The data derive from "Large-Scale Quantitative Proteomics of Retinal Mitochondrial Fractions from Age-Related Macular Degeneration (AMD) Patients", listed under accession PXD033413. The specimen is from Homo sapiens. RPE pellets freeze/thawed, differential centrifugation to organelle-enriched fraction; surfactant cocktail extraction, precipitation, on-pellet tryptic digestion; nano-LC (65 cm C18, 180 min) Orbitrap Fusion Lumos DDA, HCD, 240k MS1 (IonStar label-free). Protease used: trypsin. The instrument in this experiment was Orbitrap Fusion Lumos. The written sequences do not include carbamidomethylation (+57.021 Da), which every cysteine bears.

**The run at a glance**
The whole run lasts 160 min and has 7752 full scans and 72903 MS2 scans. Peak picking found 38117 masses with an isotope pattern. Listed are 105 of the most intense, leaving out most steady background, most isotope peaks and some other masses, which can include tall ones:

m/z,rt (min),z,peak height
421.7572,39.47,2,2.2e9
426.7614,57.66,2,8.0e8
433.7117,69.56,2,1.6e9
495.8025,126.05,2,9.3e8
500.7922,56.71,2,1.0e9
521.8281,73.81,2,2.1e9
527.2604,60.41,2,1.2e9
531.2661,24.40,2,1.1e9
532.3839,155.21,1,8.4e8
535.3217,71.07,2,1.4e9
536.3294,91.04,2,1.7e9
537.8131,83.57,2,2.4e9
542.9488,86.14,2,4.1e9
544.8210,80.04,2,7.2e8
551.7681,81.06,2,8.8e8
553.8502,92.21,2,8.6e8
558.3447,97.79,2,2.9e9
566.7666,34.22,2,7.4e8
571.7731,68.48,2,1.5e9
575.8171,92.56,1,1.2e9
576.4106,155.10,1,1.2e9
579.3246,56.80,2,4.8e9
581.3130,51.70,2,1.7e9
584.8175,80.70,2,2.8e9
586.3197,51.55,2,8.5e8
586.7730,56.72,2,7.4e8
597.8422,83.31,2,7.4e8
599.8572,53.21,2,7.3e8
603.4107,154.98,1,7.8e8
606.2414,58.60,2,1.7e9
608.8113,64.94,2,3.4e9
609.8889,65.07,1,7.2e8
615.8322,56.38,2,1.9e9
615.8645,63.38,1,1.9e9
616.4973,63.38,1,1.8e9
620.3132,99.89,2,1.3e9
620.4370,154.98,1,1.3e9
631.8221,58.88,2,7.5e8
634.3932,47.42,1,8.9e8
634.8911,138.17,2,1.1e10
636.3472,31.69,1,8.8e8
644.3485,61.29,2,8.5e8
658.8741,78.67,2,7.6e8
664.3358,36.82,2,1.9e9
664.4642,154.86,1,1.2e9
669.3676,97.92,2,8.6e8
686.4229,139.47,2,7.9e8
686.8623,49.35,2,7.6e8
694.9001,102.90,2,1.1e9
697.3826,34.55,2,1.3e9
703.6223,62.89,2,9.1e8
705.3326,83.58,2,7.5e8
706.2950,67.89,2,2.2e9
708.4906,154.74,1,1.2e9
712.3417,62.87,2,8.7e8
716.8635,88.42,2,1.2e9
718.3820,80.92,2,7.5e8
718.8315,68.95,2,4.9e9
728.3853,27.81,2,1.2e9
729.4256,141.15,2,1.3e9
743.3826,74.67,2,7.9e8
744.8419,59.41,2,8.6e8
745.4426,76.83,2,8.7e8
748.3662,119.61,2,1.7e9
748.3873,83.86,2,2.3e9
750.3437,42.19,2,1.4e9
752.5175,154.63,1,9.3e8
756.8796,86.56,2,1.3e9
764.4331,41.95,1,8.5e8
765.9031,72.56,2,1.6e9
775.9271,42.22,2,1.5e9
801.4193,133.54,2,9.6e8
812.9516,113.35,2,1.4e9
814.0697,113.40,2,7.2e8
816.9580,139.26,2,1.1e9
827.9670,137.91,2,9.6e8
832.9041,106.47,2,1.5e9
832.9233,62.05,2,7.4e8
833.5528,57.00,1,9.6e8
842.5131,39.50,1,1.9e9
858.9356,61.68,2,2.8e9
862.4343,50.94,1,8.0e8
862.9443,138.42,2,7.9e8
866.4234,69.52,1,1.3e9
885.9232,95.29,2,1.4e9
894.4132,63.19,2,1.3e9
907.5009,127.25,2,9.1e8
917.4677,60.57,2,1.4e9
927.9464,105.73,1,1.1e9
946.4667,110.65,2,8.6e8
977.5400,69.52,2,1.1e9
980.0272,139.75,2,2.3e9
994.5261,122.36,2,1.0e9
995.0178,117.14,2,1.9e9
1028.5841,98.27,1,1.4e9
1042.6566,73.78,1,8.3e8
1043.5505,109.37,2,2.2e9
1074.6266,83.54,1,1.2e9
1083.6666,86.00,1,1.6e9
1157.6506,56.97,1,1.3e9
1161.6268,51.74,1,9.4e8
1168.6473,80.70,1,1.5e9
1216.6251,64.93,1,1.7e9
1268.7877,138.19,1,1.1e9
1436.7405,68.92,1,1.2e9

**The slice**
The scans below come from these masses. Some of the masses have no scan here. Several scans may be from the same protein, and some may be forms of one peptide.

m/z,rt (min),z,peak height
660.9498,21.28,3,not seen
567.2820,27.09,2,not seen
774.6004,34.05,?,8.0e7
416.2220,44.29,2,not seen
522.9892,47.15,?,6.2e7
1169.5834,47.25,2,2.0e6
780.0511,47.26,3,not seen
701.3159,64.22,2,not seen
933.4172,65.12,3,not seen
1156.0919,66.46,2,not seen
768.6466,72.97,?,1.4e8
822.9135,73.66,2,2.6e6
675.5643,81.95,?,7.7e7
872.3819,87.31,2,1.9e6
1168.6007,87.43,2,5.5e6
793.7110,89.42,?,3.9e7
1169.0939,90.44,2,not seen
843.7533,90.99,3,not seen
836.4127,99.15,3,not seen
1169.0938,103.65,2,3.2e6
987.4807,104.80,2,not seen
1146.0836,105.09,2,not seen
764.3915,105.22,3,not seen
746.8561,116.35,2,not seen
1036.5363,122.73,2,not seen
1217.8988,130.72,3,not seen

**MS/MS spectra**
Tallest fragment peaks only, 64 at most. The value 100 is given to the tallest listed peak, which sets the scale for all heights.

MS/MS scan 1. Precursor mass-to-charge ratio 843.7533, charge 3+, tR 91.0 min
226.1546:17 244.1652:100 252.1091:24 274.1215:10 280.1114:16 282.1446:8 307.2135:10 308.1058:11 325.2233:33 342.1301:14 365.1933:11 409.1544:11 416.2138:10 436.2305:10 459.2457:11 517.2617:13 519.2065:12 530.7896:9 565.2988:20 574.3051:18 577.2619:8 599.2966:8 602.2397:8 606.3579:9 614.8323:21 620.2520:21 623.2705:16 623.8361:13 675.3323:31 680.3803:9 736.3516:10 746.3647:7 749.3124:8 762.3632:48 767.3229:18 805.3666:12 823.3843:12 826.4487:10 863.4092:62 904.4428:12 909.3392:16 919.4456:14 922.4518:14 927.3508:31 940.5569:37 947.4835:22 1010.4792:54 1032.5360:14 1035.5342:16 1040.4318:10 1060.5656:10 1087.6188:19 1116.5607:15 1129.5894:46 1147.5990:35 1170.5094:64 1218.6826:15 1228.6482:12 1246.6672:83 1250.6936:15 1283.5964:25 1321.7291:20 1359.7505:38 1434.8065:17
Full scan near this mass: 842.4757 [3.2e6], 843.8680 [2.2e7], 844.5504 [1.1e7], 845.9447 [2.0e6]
Possible sequences:
1. KPVPPSPEDLSVICFTSGTTGDPK, probability 0.99
Annotated peaks: b2 at 226.1546 | y2 at 244.1652 | internal IC at 274.1215 | internal CF-CO at 280.1114 | internal PPS at 282.1446 | b3-H2O at 307.2135 | internal CF at 308.1058 | b3 at 325.2233 | internal PED at 342.1301 | internal CFT at 409.1544 | y4 at 416.2138 | y5 at 517.2617 | b10++ at 530.7896 | b11-H2O++ at 565.2988 | b11++ at 574.3051 | b6 at 606.3579 | b12-H2O++ at 614.8323 | internal PPSPED at 623.2705 | b12++ at 623.8361 | y7 at 675.3323 | b13++ at 680.3803 | y8 at 762.3632 | y9 at 863.4092 | b9 at 947.4835 | y10 at 1010.4792 | b10 at 1060.5656 | b11-H2O at 1129.5894 | b11 at 1147.5990 | y11 at 1170.5094 | b12-H2O at 1228.6482 | b12 at 1246.6672 | y12 at 1283.5964 | b13 at 1359.7505
Likely also present: HNIAYFPQIVSVAAR/2 at m/z 843.46, with b2 at 252.1091 | b3 at 365.1933 | b4 at 436.2305 | b5 at 599.2966 | b6 at 746.3647 | y9 at 940.5569 | y10 at 1087.6188 | y11 at 1250.6936 | y12 at 1321.7291 | y13 at 1434.8065

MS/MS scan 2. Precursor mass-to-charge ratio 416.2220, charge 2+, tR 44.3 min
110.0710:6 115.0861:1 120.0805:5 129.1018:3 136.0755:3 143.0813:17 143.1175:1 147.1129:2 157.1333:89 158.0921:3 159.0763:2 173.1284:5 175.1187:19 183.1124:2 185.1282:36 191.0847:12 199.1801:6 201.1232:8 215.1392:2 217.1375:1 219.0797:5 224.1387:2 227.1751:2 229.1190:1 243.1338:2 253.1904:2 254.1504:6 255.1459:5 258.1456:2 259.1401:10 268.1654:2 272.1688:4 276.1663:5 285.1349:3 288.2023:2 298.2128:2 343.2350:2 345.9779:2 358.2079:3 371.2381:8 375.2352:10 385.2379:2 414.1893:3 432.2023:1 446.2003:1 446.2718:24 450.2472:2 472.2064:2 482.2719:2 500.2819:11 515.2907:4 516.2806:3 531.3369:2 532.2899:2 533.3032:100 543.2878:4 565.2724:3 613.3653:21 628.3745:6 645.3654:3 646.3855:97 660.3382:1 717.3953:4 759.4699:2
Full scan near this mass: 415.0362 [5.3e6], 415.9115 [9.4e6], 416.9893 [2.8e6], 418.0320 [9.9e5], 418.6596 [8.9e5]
Possible sequences:
1. SMLEVPR, probability 0.90
Annotated peaks: y1-NH3 at 158.0921 | y1 at 175.1187 | a2 at 191.0847 | b2 at 219.0797 | y2-NH3 at 255.1459 | y2 at 272.1688 | y3 at 371.2381 | y4-H2O at 482.2719 | y4 at 500.2819 | y5 at 613.3653
Likely also present: ALLSAVTR/2 at m/z 415.76, with b2 at 185.1282 | y2 at 276.1663 | b3 at 298.2128 | y3 at 375.2352 | y4 at 446.2718 | y5 at 533.3032 | y6 at 646.3855 | y7 at 759.4699

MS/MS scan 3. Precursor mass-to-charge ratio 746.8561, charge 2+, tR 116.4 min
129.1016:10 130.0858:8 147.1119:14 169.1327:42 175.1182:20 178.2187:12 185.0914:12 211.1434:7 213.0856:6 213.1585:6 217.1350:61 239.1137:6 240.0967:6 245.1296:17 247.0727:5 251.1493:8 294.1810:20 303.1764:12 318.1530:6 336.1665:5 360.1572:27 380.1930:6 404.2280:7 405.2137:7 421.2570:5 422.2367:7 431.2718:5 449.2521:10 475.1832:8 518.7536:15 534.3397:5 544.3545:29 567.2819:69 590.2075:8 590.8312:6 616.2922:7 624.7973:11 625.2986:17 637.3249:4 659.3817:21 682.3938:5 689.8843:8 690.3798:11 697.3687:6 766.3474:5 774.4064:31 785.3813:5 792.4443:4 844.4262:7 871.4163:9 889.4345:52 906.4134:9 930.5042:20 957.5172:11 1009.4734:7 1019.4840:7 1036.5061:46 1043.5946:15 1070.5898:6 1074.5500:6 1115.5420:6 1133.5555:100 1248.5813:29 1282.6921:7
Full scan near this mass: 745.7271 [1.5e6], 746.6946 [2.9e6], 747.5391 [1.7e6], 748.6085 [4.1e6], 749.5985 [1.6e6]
Possible sequences:
1. LMDPFDDDLKQR, probability 0.99
Annotated peaks: y1 at 175.1182 | internal DP-CO at 185.0914 | internal DP at 213.0856 | a2 at 217.1350 | b2 at 245.1296 | internal MD at 247.0727 | y2 at 303.1764 | b3 at 360.1572 | y3 at 431.2718 | internal DPFD at 475.1832 | y8++ at 518.7536 | y4 at 544.3545 | y9++ at 567.2819 | internal PFDDD at 590.2075 | y10++ at 624.7973 | y10++ isotope at 625.2986 | y5 at 659.3817 | y6 at 774.4064 | y7-H2O at 871.4163 | y7 at 889.4345 | y8-NH3 at 1019.4840 | y8 at 1036.5061 | y9-H2O at 1115.5420 | y9 at 1133.5555 | y10 at 1248.5813

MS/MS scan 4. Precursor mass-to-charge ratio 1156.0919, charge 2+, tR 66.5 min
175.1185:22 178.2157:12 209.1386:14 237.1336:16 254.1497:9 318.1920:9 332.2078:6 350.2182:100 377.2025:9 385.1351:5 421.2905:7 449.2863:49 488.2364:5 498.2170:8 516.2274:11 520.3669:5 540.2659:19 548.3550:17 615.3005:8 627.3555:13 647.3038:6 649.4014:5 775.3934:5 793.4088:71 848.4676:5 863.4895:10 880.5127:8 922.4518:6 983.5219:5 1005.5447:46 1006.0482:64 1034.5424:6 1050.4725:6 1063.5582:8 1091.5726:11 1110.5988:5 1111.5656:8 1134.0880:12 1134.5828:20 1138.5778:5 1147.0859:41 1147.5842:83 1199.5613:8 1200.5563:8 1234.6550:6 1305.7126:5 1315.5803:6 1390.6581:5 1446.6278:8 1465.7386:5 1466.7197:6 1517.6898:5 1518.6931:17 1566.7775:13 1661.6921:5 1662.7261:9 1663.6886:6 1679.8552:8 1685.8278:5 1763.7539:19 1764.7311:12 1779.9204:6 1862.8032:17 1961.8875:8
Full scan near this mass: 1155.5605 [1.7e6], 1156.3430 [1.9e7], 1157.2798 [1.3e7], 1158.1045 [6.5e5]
Possible sequences:
1. EGDTLVLTCAVTGNPRPNQIR, probability 0.90
Annotated peaks: y1 at 175.1185 | b4-H2O at 385.1351 | a5 at 488.2364 | b5-H2O at 498.2170 | b5 at 516.2274 | b6 at 615.3005 | y5 at 627.3555 | y7-NH3 at 863.4895 | y7 at 880.5127 | y18++ at 1005.5447 | y18++ isotope at 1006.0482 | y9-NH3 at 1034.5424 | y20++ at 1091.5726 | precursor-H2O++ at 1147.0859 | precursor-NH3++ at 1147.5842 | y11-NH3 at 1234.6550 | y12-NH3 at 1305.7126 | y13-NH3 at 1465.7386 | y14-NH3 at 1566.7775 | y15-NH3 at 1679.8552
Likely also present: VIHVVTSEMDNYEPGVYTEK/2 at m/z 1155.55, with b3 at 350.2182 | y3 at 377.2025 | b4 at 449.2863 | y4 at 540.2659 | b5 at 548.3550 | b6 at 649.4014 | y7 at 793.4088 | y8 at 922.4518 | y10 at 1199.5613 | b13 at 1517.6898 | y14 at 1661.6921

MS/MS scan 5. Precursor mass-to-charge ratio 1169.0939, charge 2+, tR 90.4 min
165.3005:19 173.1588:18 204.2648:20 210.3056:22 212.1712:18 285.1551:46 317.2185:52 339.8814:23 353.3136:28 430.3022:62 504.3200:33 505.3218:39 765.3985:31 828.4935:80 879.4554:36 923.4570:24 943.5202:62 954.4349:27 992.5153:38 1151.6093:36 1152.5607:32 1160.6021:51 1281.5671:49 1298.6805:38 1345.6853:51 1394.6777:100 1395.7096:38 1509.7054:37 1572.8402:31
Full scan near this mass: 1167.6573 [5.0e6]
Possible sequences:
1. NGLLTEHNICEIN[Deamidated]GQNVIGLK, probability 0.90
Annotated peaks: b3 at 285.1551 | y3 at 317.2185 | y4 at 430.3022 | b7 at 765.3985 | y8 at 828.4935 | y9 at 943.5202 | b17++ at 954.4349 | b9 at 992.5153 | b10 at 1152.5607 | precursor-NH3++ at 1160.6021 | b11 at 1281.5671 | y12 at 1345.6853 | b12 at 1394.6777 | b13 at 1509.7054

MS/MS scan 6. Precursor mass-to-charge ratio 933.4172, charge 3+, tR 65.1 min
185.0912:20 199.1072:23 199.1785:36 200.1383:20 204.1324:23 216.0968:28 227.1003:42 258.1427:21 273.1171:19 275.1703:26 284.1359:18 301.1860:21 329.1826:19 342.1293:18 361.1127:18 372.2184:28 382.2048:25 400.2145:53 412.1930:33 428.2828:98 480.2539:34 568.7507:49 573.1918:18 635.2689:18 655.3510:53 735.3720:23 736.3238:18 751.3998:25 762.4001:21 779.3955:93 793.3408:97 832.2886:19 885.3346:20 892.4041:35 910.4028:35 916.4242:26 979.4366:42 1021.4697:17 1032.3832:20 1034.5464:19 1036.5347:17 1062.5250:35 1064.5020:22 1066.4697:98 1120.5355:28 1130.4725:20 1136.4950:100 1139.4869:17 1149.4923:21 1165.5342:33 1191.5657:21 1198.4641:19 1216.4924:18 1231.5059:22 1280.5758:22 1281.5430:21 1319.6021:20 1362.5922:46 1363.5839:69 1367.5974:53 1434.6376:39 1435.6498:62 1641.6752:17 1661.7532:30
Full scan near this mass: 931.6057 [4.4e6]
Possible sequences:
1. SAGLAPDCEASATAETTVSSVGTCEAAGK, probability 0.90
Annotated peaks: y2 at 204.1324 | b3 at 216.0968 | y3-NH3 at 258.1427 | y3 at 275.1703 | a4 at 301.1860 | b4 at 329.1826 | internal CEA at 361.1127 | a5 at 372.2184 | b5-H2O at 382.2048 | b5 at 400.2145 | internal PDCEA at 573.1918 | y6 at 635.2689 | y7 at 736.3238 | y8 at 793.3408 | y9 at 892.4041 | y10 at 979.4366 | y11 at 1066.4697 | b12 at 1130.4725 | y12 at 1165.5342 | b13 at 1231.5059
Likely also present: RPPEPTTPWQEDPEPEDENLYEK/3 at m/z 932.76, with b4 at 480.2539 | b7 at 779.3955 | y7 at 910.4028 | b9 at 1062.5250 | y9 at 1136.4950 | y11 at 1362.5922

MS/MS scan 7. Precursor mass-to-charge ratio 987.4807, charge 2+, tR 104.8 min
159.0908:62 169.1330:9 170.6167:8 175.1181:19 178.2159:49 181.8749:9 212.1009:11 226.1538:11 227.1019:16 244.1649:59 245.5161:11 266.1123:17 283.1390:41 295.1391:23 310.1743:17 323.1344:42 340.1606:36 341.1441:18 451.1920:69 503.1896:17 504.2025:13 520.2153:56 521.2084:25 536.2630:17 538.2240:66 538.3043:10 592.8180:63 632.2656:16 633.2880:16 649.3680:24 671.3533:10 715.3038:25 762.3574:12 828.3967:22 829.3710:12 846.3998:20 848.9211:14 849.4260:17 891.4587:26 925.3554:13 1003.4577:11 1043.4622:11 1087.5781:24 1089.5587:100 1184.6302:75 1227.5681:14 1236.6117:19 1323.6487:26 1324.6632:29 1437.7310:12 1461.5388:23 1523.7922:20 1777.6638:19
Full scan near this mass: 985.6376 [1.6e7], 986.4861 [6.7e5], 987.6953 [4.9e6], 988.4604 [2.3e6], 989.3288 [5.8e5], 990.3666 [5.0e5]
Possible sequences:
1. [Gln->pyro-Glu]-QGPGQSLSFPENYQTLPK, probability 0.90
Annotated peaks: internal GPG at 212.1009 | y2 at 244.1649 | b3 at 266.1123 | internal PGQ at 283.1390 | a4 at 295.1391 | b4 at 323.1344 | internal GPGQ at 340.1606 | internal PEN at 341.1441 | b5 at 451.1920 | b6-H2O at 520.2153 | b6 at 538.2240 | internal PENYQ at 632.2656 | y9 at 1089.5587 | y10 at 1236.6117 | y11 at 1323.6487 | y11 isotope at 1324.6632
Likely also present: KPEDWDEEMDGEWEPPVIQNPEYK/3 at m/z 987.43, with b2 at 226.1538 | y2 at 310.1743 | y7 at 891.4587 | y9 at 1087.5781 | y10 at 1184.6302 | b12 at 1461.5388

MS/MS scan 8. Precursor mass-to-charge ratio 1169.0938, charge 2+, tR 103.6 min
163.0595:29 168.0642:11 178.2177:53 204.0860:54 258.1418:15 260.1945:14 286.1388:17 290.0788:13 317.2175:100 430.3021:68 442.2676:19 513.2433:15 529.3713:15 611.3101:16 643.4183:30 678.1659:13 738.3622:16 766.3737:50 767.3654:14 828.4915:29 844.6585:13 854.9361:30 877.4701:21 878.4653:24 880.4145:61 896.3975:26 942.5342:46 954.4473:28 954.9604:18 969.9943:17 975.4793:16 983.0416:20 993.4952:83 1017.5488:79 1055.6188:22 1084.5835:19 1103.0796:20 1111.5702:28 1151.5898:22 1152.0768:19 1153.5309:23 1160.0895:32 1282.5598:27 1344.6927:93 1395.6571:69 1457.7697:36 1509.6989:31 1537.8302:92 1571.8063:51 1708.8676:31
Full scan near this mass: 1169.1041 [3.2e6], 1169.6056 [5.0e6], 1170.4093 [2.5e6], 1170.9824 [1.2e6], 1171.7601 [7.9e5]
The same precursor as scan 5, but 13 min later. A modification may sit on another residue here, which would move the fragments between the two sites. Shared peaks include that scan's b13, b17++, y3, y4 and y8.
Possible sequences:
1. N[Deamidated]GLLTEHNICEINGQNVIGLK, probability 0.98
Annotated peaks: a3 at 258.1418 | y2 at 260.1945 | b3 at 286.1388 | internal CE at 290.0788 | y3 at 317.2175 | y4 at 430.3021 | y5 at 529.3713 | b6-H2O at 611.3101 | y6 at 643.4183 | b7 at 766.3737 | y8 at 828.4915 | y15++ at 854.9361 | b8 at 880.4145 | b16-NH3++ at 896.3975 | y9 at 942.5342 | b17++ at 954.4473 | y17++ at 969.9943 | b9-H2O at 975.4793 | b9 at 993.4952 | y10 at 1055.6188 | y20-NH3++ at 1103.0796 | y20++ at 1111.5702 | b10 at 1153.5309 | precursor-H2O++ at 1160.0895 | b11 at 1282.5598 | y12 at 1344.6927 | b12 at 1395.6571 | y13 at 1457.7697 | b13 at 1509.6989 | y14 at 1571.8063 | y15 at 1708.8676

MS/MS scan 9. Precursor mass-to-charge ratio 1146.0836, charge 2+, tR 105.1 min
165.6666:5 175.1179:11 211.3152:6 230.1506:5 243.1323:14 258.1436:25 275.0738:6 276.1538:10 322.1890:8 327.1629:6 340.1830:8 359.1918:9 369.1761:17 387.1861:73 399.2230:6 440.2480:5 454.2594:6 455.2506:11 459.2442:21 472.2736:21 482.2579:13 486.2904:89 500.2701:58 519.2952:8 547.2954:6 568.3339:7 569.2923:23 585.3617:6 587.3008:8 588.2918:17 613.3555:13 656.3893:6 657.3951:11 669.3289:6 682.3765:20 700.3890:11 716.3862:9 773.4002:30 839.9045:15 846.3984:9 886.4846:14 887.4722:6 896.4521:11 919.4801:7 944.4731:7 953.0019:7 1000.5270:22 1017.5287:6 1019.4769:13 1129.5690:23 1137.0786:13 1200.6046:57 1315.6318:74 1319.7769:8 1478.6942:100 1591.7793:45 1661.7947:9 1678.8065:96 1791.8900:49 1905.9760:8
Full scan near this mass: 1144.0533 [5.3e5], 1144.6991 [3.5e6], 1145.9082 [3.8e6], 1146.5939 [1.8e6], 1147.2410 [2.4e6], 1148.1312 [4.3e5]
Possible sequences:
1. SGIEILSLYDAENLGKEHFR, probability 0.99
Annotated peaks: y1 at 175.1179 | a3 at 230.1506 | internal IE at 243.1323 | b3 at 258.1436 | y2 at 322.1890 | a4 at 359.1918 | b4-H2O at 369.1761 | b4 at 387.1861 | y3 at 459.2442 | a5 at 472.2736 | b5-H2O at 482.2579 | b5 at 500.2701 | a6 at 585.3617 | y4 at 588.2918 | b6 at 613.3555 | b7-H2O at 682.3765 | b7 at 700.3890 | y5 at 716.3862 | y6 at 773.4002 | y14++ at 839.9045 | y7 at 886.4846 | y15++ at 896.4521 | y16-NH3++ at 944.4731 | y16++ at 953.0019 | y8 at 1000.5270 | y9 at 1129.5690 | precursor-H2O++ at 1137.0786 | y10 at 1200.6046 | y11 at 1315.6318 | y12 at 1478.6942 | y13 at 1591.7793 | y14-NH3 at 1661.7947 | y14 at 1678.8065 | y15 at 1791.8900

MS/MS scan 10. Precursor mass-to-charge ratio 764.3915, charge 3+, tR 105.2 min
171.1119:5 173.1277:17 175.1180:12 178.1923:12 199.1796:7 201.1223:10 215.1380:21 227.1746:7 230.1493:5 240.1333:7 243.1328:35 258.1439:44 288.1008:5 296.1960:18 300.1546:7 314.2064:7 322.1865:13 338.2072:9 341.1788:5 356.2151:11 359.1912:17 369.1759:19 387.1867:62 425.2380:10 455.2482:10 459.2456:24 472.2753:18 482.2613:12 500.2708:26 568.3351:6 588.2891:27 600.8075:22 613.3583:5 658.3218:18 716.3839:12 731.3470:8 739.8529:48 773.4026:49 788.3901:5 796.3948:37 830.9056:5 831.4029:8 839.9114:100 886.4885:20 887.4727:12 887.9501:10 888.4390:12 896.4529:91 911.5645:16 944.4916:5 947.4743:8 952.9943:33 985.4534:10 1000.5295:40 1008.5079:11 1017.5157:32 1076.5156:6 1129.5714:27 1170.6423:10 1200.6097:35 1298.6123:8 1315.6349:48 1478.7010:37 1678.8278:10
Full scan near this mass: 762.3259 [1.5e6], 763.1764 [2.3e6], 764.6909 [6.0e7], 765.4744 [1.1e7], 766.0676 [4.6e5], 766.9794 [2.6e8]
Same neutral mass as scan 9, at another charge and at about the same time. Shared peaks include that scan's y9, y10, y11, y12, y14, y14++, y15++ and y16++.
Possible sequences:
1. SGIEILSLYDAENLGKEHFR, probability 0.99
Annotated peaks: internal GI at 171.1119 | internal LS-CO at 173.1277 | y1 at 175.1180 | internal IL-CO at 199.1796 | internal LS at 201.1223 | internal IE-CO at 215.1380 | internal IL at 227.1746 | a3 at 230.1493 | b3-H2O at 240.1333 | internal IE at 243.1328 | b3 at 258.1439 | internal ILS-H2O at 296.1960 | internal GIE at 300.1546 | internal ILS at 314.2064 | y2 at 322.1865 | internal IEI-H2O at 338.2072 | internal IEI at 356.2151 | a4 at 359.1912 | b4-H2O at 369.1759 | b4 at 387.1867 | y3 at 459.2456 | a5 at 472.2753 | b5-H2O at 482.2613 | b5 at 500.2708 | y4 at 588.2891 | y10++ at 600.8075 | b6 at 613.3583 | y11++ at 658.3218 | y5 at 716.3839 | y12-NH3++ at 731.3470 | y12++ at 739.8529 | y6 at 773.4026 | y13++ at 796.3948 | y14-H2O++ at 830.9056 | y14-NH3++ at 831.4029 | y14++ at 839.9114 | y7 at 886.4885 | y15++ at 896.4529 | y16++ at 952.9943 | y8 at 1000.5295 | y17-H2O++ at 1008.5079 | y17++ at 1017.5157 | y9 at 1129.5714 | y10 at 1200.6097 | y11-NH3 at 1298.6123 | y11 at 1315.6349 | y12 at 1478.7010 | y14 at 1678.8278

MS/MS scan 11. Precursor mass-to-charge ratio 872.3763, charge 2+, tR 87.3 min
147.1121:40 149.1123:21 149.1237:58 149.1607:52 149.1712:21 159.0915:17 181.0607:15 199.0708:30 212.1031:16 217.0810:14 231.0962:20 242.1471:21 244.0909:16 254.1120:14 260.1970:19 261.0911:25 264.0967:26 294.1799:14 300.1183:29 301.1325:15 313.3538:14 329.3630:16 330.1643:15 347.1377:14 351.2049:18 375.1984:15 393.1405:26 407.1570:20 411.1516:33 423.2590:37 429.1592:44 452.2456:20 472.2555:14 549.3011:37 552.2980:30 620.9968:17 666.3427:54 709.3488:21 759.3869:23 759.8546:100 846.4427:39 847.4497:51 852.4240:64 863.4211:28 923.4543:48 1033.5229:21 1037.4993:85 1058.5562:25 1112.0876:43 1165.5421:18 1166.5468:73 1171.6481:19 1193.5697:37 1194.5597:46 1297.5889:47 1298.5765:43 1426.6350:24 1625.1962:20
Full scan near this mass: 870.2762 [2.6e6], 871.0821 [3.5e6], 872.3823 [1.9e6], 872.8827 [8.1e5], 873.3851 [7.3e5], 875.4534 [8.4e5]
Possible sequences:
1. ESTEMENAWNEYLK, probability 0.99
Annotated peaks: y1 at 147.1121 | W immonium at 159.0915 | b2-H2O at 199.0708 | b2 at 217.0810 | y2 at 260.1970 | b3-H2O at 300.1183 | internal NEY at 407.1570 | y3 at 423.2590 | b4-H2O at 429.1592 | y4 at 552.2980 | y5 at 666.3427 | y6 at 852.4240 | y7 at 923.4543 | y8 at 1037.4993 | y9 at 1166.5468 | y10 at 1297.5889 | y11 at 1426.6350

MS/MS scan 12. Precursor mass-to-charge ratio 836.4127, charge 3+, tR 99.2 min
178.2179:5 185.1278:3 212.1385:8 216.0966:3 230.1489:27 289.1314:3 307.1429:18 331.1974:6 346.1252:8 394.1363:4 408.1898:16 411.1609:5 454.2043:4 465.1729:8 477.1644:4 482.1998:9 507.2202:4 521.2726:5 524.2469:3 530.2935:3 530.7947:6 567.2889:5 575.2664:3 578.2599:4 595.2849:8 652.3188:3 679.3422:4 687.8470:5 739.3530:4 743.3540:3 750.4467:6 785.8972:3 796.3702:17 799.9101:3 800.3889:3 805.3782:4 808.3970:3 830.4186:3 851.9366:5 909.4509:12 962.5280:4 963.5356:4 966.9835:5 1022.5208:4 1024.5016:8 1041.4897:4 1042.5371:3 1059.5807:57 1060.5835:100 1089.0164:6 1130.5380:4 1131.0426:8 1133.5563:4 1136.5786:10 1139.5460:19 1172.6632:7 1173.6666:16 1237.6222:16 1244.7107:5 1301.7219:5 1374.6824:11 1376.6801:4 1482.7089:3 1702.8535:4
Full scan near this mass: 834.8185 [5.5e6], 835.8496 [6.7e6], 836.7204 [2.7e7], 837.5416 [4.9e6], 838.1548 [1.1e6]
Possible sequences:
1. TKTEDMVSQLHTNLLGSMLTCK, probability 0.99
Annotated peaks: b2-H2O at 212.1385 | internal SQ at 216.0966 | b2 at 230.1489 | y2-H2O at 289.1314 | y2 at 307.1429 | b3 at 331.1974 | internal TED at 346.1252 | y3 at 408.1898 | internal TEDM at 477.1644 | y4 at 521.2726 | b10++ at 567.2889 | b5 at 575.2664 | y5 at 652.3188 | y12-NH3++ at 679.3422 | y12++ at 687.8470 | y6 at 739.3530 | b13++ at 743.3540 | y7 at 796.3702 | b14++ at 799.9101 | b7 at 805.3782 | precursor-H2O+++ at 830.4186 | y15++ at 851.9366 | y8 at 909.4509 | y17++ at 966.9835 | y9 at 1022.5208 | y18++ at 1024.5016 | y19++ at 1089.0164 | y20-H2O++ at 1130.5380 | y20-NH3++ at 1131.0426 | b10 at 1133.5563 | y10 at 1136.5786 | y20++ at 1139.5460 | y11 at 1237.6222 | y12 at 1374.6824 | y15 at 1702.8535
Likely also present: AANNGALPPDLSYIVR/2 at m/z 835.94, with y6 at 750.4467 | y8 at 962.5280 | y9 at 1059.5807 | y10 at 1172.6632

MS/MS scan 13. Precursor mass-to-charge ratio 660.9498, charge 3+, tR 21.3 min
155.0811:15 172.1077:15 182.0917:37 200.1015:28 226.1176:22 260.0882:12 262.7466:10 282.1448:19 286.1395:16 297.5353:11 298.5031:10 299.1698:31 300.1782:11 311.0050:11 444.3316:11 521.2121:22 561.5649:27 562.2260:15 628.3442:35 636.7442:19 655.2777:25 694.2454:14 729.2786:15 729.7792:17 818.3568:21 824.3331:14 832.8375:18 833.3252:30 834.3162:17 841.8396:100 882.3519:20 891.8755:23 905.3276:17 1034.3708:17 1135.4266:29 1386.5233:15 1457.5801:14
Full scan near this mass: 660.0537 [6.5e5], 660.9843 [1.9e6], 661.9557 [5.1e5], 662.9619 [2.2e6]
Possible sequences:
1. QAVPQANHTESCHECGR, probability 0.99
Annotated peaks: a2 at 172.1077 | b2-H2O at 182.0917 | b2 at 200.1015 | internal PQ at 226.1176 | b3-NH3 at 282.1448 | b3 at 299.1698 | y4 at 521.2121 | y14+++ at 561.5649 | y10++ at 636.7442 | precursor-NH3+++ at 655.2777 | y12++ at 729.2786 | y12++ isotope at 729.7792 | y14-H2O++ at 832.8375 | y14-NH3++ at 833.3252 | y14++ at 841.8396 | y7 at 905.3276 | y8 at 1034.3708 | y9 at 1135.4266 | y11 at 1386.5233 | y12 at 1457.5801

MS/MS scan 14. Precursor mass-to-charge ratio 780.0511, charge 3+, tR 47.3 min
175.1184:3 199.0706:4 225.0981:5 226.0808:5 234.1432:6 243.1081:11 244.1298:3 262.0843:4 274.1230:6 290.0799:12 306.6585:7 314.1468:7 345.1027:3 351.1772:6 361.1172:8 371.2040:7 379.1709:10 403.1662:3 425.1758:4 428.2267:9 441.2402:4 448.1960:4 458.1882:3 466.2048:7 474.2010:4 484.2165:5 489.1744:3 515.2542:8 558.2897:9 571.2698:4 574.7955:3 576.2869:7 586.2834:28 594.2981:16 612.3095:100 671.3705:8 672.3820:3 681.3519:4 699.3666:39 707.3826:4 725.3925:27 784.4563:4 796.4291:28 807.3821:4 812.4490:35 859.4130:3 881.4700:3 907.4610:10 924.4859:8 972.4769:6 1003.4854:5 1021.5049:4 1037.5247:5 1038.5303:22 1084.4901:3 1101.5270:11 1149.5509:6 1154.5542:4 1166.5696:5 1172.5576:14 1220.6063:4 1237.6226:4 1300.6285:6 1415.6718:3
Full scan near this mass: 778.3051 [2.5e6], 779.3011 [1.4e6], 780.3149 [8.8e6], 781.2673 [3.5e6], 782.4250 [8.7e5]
Possible sequences:
1. KDDGGIIICEAQNQALPSGHSK, probability 0.99
Annotated peaks: internal HS at 225.0981 | y2 at 234.1432 | internal QN at 243.1081 | b2 at 244.1298 | internal CE-CO at 262.0843 | internal IC at 274.1230 | internal CE at 290.0799 | y6++ at 306.6585 | internal AQN at 314.1468 | internal DDGG at 345.1027 | internal CEA at 361.1172 | y3 at 371.2040 | internal PSGH at 379.1709 | internal ICE at 403.1662 | y4 at 428.2267 | internal PSGHS at 466.2048 | internal ICEA at 474.2010 | internal CEAQ at 489.1744 | y5 at 515.2542 | a6 at 558.2897 | y11-H2O++ at 574.7955 | b6 at 586.2834 | y6-H2O at 594.2981 | y6 at 612.3095 | a7 at 671.3705 | b7-H2O at 681.3519 | b7 at 699.3666 | y7-H2O at 707.3826 | y7 at 725.3925 | a8 at 784.4563 | y8 at 796.4291 | b15++ at 807.3821 | b8 at 812.4490 | y9-NH3 at 907.4610 | y9 at 924.4859 | b9 at 972.4769 | y10-NH3 at 1021.5049 | y10 at 1038.5303 | b10-NH3 at 1084.4901 | b10 at 1101.5270 | y11-NH3 at 1149.5509 | b11-H2O at 1154.5542 | y11 at 1166.5696 | b11 at 1172.5576 | y12-NH3 at 1220.6063 | y12 at 1237.6226 | b12 at 1300.6285

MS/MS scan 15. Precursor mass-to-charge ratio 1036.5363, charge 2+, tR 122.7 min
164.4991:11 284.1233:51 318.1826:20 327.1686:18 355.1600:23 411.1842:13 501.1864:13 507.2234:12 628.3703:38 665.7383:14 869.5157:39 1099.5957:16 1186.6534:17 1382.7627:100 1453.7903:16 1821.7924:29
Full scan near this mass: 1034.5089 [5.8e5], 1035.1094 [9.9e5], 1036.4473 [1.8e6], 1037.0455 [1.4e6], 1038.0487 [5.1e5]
Possible sequences:
1. FSTPDAAPVSTEPAWLALAK, probability 0.90
Annotated peaks: internal PDA at 284.1233 | internal PDAA at 355.1600 | y8 at 869.5157 | y10 at 1099.5957 | y11 at 1186.6534 | y13 at 1382.7627 | y14 at 1453.7903

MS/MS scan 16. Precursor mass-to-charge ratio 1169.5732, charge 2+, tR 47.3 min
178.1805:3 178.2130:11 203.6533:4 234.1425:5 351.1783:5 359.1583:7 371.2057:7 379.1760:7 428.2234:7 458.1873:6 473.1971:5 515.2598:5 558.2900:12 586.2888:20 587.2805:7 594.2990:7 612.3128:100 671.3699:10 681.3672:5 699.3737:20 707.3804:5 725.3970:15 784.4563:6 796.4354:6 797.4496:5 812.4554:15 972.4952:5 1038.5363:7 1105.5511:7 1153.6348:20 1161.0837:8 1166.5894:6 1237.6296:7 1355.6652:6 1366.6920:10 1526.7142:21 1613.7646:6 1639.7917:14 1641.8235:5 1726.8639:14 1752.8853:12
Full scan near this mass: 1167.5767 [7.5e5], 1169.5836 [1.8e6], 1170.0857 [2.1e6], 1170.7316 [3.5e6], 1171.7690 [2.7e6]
The same neutral mass as scan 14, at another charge and at about the same time. The peaks in common include scan 14's y4, y5, y6, y7, y8, y10, y11 and y12.
Possible sequences:
1. KDDGGIIICEAQNQALPSGHSK, probability 0.99
Annotated peaks: y2 at 234.1425 | b3 at 359.1583 | y3 at 371.2057 | internal PSGH at 379.1760 | y4 at 428.2234 | b5 at 473.1971 | y5 at 515.2598 | a6 at 558.2900 | b6 at 586.2888 | y6-H2O at 594.2990 | y6 at 612.3128 | b7-H2O at 681.3672 | b7 at 699.3737 | y7-H2O at 707.3804 | y7 at 725.3970 | a8 at 784.4563 | y8 at 796.4354 | b8 at 812.4554 | b9 at 972.4952 | y10 at 1038.5363 | y21++ at 1105.5511 | precursor-NH3++ at 1161.0837 | y11 at 1166.5894 | y12 at 1237.6296 | y13 at 1366.6920 | y14 at 1526.7142 | b15 at 1613.7646 | y15 at 1639.7917 | b16 at 1726.8639 | y16 at 1752.8853

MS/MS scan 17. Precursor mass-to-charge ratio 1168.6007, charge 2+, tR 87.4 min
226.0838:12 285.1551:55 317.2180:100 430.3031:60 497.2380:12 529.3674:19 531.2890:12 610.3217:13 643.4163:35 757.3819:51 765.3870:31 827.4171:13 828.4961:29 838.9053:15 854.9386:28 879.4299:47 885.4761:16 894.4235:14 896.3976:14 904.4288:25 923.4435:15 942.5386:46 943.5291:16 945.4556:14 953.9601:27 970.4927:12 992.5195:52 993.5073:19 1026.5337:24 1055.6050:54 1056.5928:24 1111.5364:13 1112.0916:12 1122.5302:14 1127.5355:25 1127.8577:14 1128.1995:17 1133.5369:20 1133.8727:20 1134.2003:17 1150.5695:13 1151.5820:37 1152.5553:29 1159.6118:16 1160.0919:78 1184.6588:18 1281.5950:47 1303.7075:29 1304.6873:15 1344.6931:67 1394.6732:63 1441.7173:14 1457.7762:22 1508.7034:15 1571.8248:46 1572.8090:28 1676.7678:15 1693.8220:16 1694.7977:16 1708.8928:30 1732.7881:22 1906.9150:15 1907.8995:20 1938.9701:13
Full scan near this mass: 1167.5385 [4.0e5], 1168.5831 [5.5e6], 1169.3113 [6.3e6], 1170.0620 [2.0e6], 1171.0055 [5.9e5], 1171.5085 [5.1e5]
Relative to scan 8, this peptide measures about 0.99 Da lighter. Recurring here: scan 8's y8, y9, y10, y12, y13, y14, y15 and y15++. Moved by the same mass: that scan's b3 to 285.1551, b7 to 765.3870, b8 to 879.4299, b9 to 992.5195, b10 to 1152.5553.
Possible sequences:
1. NGLLTEHNICEINGQNVIGLK, probability 0.99
Annotated peaks: b3 at 285.1551 | y3 at 317.2180 | y4 at 430.3031 | y5 at 529.3674 | b6-H2O at 610.3217 | y6 at 643.4163 | b7 at 765.3870 | y8 at 828.4961 | y15++ at 854.9386 | b8 at 879.4299 | b16++ at 904.4288 | y9 at 942.5386 | b17-NH3++ at 945.4556 | b17++ at 953.9601 | b9 at 992.5195 | y18++ at 1026.5337 | y10 at 1055.6050 | b10 at 1152.5553 | precursor-H2O++ at 1159.6118 | precursor-NH3++ at 1160.0919 | y11 at 1184.6588 | b11 at 1281.5950 | y12 at 1344.6931 | b12 at 1394.6732 | y13 at 1457.7762 | b13 at 1508.7034 | y14 at 1571.8248 | b15-NH3 at 1676.7678 | b15 at 1693.8220 | y15 at 1708.8928 | b17 at 1906.9150 | y17 at 1938.9701

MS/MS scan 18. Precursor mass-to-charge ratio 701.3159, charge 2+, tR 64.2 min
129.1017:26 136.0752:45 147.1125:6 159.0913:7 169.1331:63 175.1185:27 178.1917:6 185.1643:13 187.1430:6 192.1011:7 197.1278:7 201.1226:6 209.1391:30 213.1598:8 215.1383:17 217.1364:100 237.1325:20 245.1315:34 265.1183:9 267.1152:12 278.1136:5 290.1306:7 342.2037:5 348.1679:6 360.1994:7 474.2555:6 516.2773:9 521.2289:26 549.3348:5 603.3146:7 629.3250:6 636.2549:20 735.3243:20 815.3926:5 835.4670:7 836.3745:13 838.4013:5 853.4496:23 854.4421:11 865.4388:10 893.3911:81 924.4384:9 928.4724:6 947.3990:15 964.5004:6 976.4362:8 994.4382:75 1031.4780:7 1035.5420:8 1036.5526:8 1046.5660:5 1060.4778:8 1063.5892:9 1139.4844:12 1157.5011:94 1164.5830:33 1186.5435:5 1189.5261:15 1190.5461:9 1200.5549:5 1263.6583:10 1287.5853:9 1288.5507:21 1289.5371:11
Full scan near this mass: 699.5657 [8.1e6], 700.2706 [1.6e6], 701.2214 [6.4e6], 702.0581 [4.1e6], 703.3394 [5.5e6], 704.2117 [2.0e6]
Possible sequences:
1. IMYTGTVDCWR, probability 0.99
Annotated peaks: Y immonium at 136.0752 | W immonium at 159.0913 | y1 at 175.1185 | internal TV at 201.1226 | a2 at 217.1364 | b2 at 245.1315 | internal YT at 265.1183 | y3 at 521.2289 | y4 at 636.2549 | y5 at 735.3243 | y6 at 836.3745 | y7 at 893.3911 | y8-H2O at 976.4362 | y8 at 994.4382 | y9-H2O at 1139.4844 | y9 at 1157.5011 | y10 at 1288.5507

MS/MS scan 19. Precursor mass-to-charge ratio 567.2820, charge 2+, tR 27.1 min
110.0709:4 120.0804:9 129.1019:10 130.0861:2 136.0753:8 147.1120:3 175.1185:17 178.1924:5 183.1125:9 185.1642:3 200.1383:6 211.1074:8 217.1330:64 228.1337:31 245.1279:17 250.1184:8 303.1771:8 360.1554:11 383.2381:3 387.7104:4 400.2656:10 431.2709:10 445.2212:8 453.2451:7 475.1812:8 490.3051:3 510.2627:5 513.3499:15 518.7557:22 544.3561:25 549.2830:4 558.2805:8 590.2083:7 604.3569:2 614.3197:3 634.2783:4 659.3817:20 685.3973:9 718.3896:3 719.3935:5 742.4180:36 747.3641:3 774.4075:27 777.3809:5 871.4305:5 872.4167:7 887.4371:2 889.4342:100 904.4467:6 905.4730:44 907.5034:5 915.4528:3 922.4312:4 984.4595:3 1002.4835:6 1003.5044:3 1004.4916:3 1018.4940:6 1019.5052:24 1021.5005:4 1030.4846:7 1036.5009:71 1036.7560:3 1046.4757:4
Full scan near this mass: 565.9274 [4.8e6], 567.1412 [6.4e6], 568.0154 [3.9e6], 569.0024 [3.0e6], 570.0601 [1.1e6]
Compared with scan 3, the neutral mass is about 359.15 Da lighter. The peaks in common include scan 3's y2, y3, y4, y5, y6, y7, y8 and y8++. Moved by the same mass, divided by the ion's charge: that scan's y9++ to 387.7104 (y6++ here), y10++ to 445.2212 (y7++ here).
Possible sequences:
1. PFDDDLKQR, probability 0.99
Annotated peaks: F immonium at 120.0804 | y1 at 175.1185 | a2 at 217.1330 | b2 at 245.1279 | y2 at 303.1771 | b3 at 360.1554 | y6++ at 387.7104 | y3 at 431.2709 | y7++ at 445.2212 | b4 at 475.1812 | y8++ at 518.7557 | y4 at 544.3561 | precursor-H2O++ at 558.2805 | b5 at 590.2083 | y5 at 659.3817 | y6 at 774.4075 | y7-H2O at 871.4305 | y7-NH3 at 872.4167 | y7 at 889.4342 | y8-H2O at 1018.4940 | y8 at 1036.5009

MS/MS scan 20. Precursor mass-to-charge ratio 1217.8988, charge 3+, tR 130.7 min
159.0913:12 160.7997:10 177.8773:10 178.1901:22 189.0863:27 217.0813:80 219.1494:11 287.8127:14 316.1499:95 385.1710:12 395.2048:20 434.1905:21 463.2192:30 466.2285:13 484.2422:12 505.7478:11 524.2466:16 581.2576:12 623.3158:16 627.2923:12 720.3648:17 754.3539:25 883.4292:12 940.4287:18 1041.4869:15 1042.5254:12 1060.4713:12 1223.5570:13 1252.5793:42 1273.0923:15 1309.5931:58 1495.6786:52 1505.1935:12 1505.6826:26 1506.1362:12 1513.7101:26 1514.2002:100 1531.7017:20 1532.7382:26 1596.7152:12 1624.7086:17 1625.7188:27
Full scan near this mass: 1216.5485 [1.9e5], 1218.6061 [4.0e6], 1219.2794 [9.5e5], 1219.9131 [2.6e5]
Possible sequences:
1. SEVFYPGETVVHGPGEATAVEWGPNTWMVEYGR, probability 0.90
Annotated peaks: W immonium at 159.0913 | a2 at 189.0863 | b2 at 217.0813 | b3 at 316.1499 | internal PGET at 385.1710 | y3 at 395.2048 | b4 at 463.2192 | internal PGETV at 484.2422 | y4 at 524.2466 | y5 at 623.3158 | y6 at 754.3539 | y7 at 940.4287 | y8 at 1041.4869 | y10 at 1252.5793 | y11 at 1309.5931 | y12 at 1495.6786 | y28-NH3++ at 1505.1935 | y28-NH3++ isotope at 1505.6826 | y28++ at 1513.7101 | y13 at 1624.7086 | y13 isotope at 1625.7188

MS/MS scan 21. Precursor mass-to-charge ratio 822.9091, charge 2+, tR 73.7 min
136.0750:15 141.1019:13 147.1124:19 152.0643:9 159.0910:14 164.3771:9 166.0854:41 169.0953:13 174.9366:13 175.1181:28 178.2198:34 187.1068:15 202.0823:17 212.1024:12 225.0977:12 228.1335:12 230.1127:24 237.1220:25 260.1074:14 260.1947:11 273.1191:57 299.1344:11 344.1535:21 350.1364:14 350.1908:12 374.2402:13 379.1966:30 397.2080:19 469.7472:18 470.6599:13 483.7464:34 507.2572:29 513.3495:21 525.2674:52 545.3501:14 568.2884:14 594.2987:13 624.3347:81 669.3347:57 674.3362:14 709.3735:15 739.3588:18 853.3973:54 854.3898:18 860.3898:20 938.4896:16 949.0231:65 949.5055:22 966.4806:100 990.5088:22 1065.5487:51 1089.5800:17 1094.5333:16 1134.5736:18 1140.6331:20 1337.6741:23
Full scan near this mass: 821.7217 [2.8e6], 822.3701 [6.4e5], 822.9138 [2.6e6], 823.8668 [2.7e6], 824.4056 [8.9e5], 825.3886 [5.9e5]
Possible sequences:
1. GAMITHQNIVSNAAAF, probability 0.99
Annotated peaks: y1 at 166.0854 | y2 at 237.1220 | b3 at 260.1074 | internal SNA at 273.1191 | internal SNAA at 344.1535 | y4 at 379.1966 | b9++ at 483.7464 | b11-NH3++ at 568.2884 | b13++ at 669.3347 | b7 at 739.3588 | b8 at 853.3973 | a9 at 938.4896 | b9 at 966.4806 | b10 at 1065.5487 | b11-H2O at 1134.5736 | b13 at 1337.6741

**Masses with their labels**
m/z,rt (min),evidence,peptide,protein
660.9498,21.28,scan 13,QAVPQANHTESCHECGR,PLEKHA7
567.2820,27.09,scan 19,PFDDDLKQR,ACSL5
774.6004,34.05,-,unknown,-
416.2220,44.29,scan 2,SMLEVPR,PLEKHA7 (or a close relative)
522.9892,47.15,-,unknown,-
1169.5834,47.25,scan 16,KDDGGIIICEAQNQALPSGHSK,CADM4
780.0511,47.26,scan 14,KDDGGIIICEAQNQALPSGHSK,CADM4
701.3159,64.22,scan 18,IMYTGTVDCWR,SLC25A4 (or a close relative)
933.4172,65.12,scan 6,SAGLAPDCEASATAETTVSSVGTCEAAGK,HINT3
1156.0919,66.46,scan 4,EGDTLVLTCAVTGNPRPNQIR,CADM4
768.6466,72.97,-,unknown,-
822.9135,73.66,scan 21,GAMITHQNIVSNAAAF,ACSL5
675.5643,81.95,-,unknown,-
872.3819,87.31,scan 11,ESTEMENAWNEYLK,PLEKHA7
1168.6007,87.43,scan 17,NGLLTEHNICEINGQNVIGLK,SDCBP
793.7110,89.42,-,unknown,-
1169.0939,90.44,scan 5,NGLLTEHNICEIN[Deamidated]GQNVIGLK,SDCBP
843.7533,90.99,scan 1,KPVPPSPEDLSVICFTSGTTGDPK,ACSL5
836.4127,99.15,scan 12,TKTEDMVSQLHTNLLGSMLTCK,CBR4
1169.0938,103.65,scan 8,N[Deamidated]GLLTEHNICEINGQNVIGLK,SDCBP
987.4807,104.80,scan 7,[Gln->pyro-Glu]-QGPGQSLSFPENYQTLPK,PLEKHA7
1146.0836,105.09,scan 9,SGIEILSLYDAENLGKEHFR,ACSL5
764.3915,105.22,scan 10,SGIEILSLYDAENLGKEHFR,ACSL5
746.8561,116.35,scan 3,LMDPFDDDLKQR,ACSL5
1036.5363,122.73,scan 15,FSTPDAAPVSTEPAWLALAK,CRACD
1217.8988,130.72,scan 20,SEVFYPGETVVHGPGEATAVEWGPNTWMVEYGR,SIGMAR1

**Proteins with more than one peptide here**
- Scans 1, 3, 9, 10, 19 and 21: 5 peptides of Long-chain-fatty-acid--CoA ligase 5 (ACSL5, Q9ULC5). These scans cover residues 211-222 and 226-285 of its 683 residues.
- Scans 2, 7, 11 and 13: 4 peptides of Pleckstrin homology domain-containing family A member 7 (PLEKHA7, Q6IQ23). These scans cover residues 299-315, 458-475, 556-562 and 767-780 of its 1121 residues. 1 of the peptides could also come from a close relative.
- Scans 4, 14 and 16: 2 peptides of Cell adhesion molecule 4 (CADM4, Q8NFZ8). These scans cover residues 191-212 and 237-257 of its 388 residues.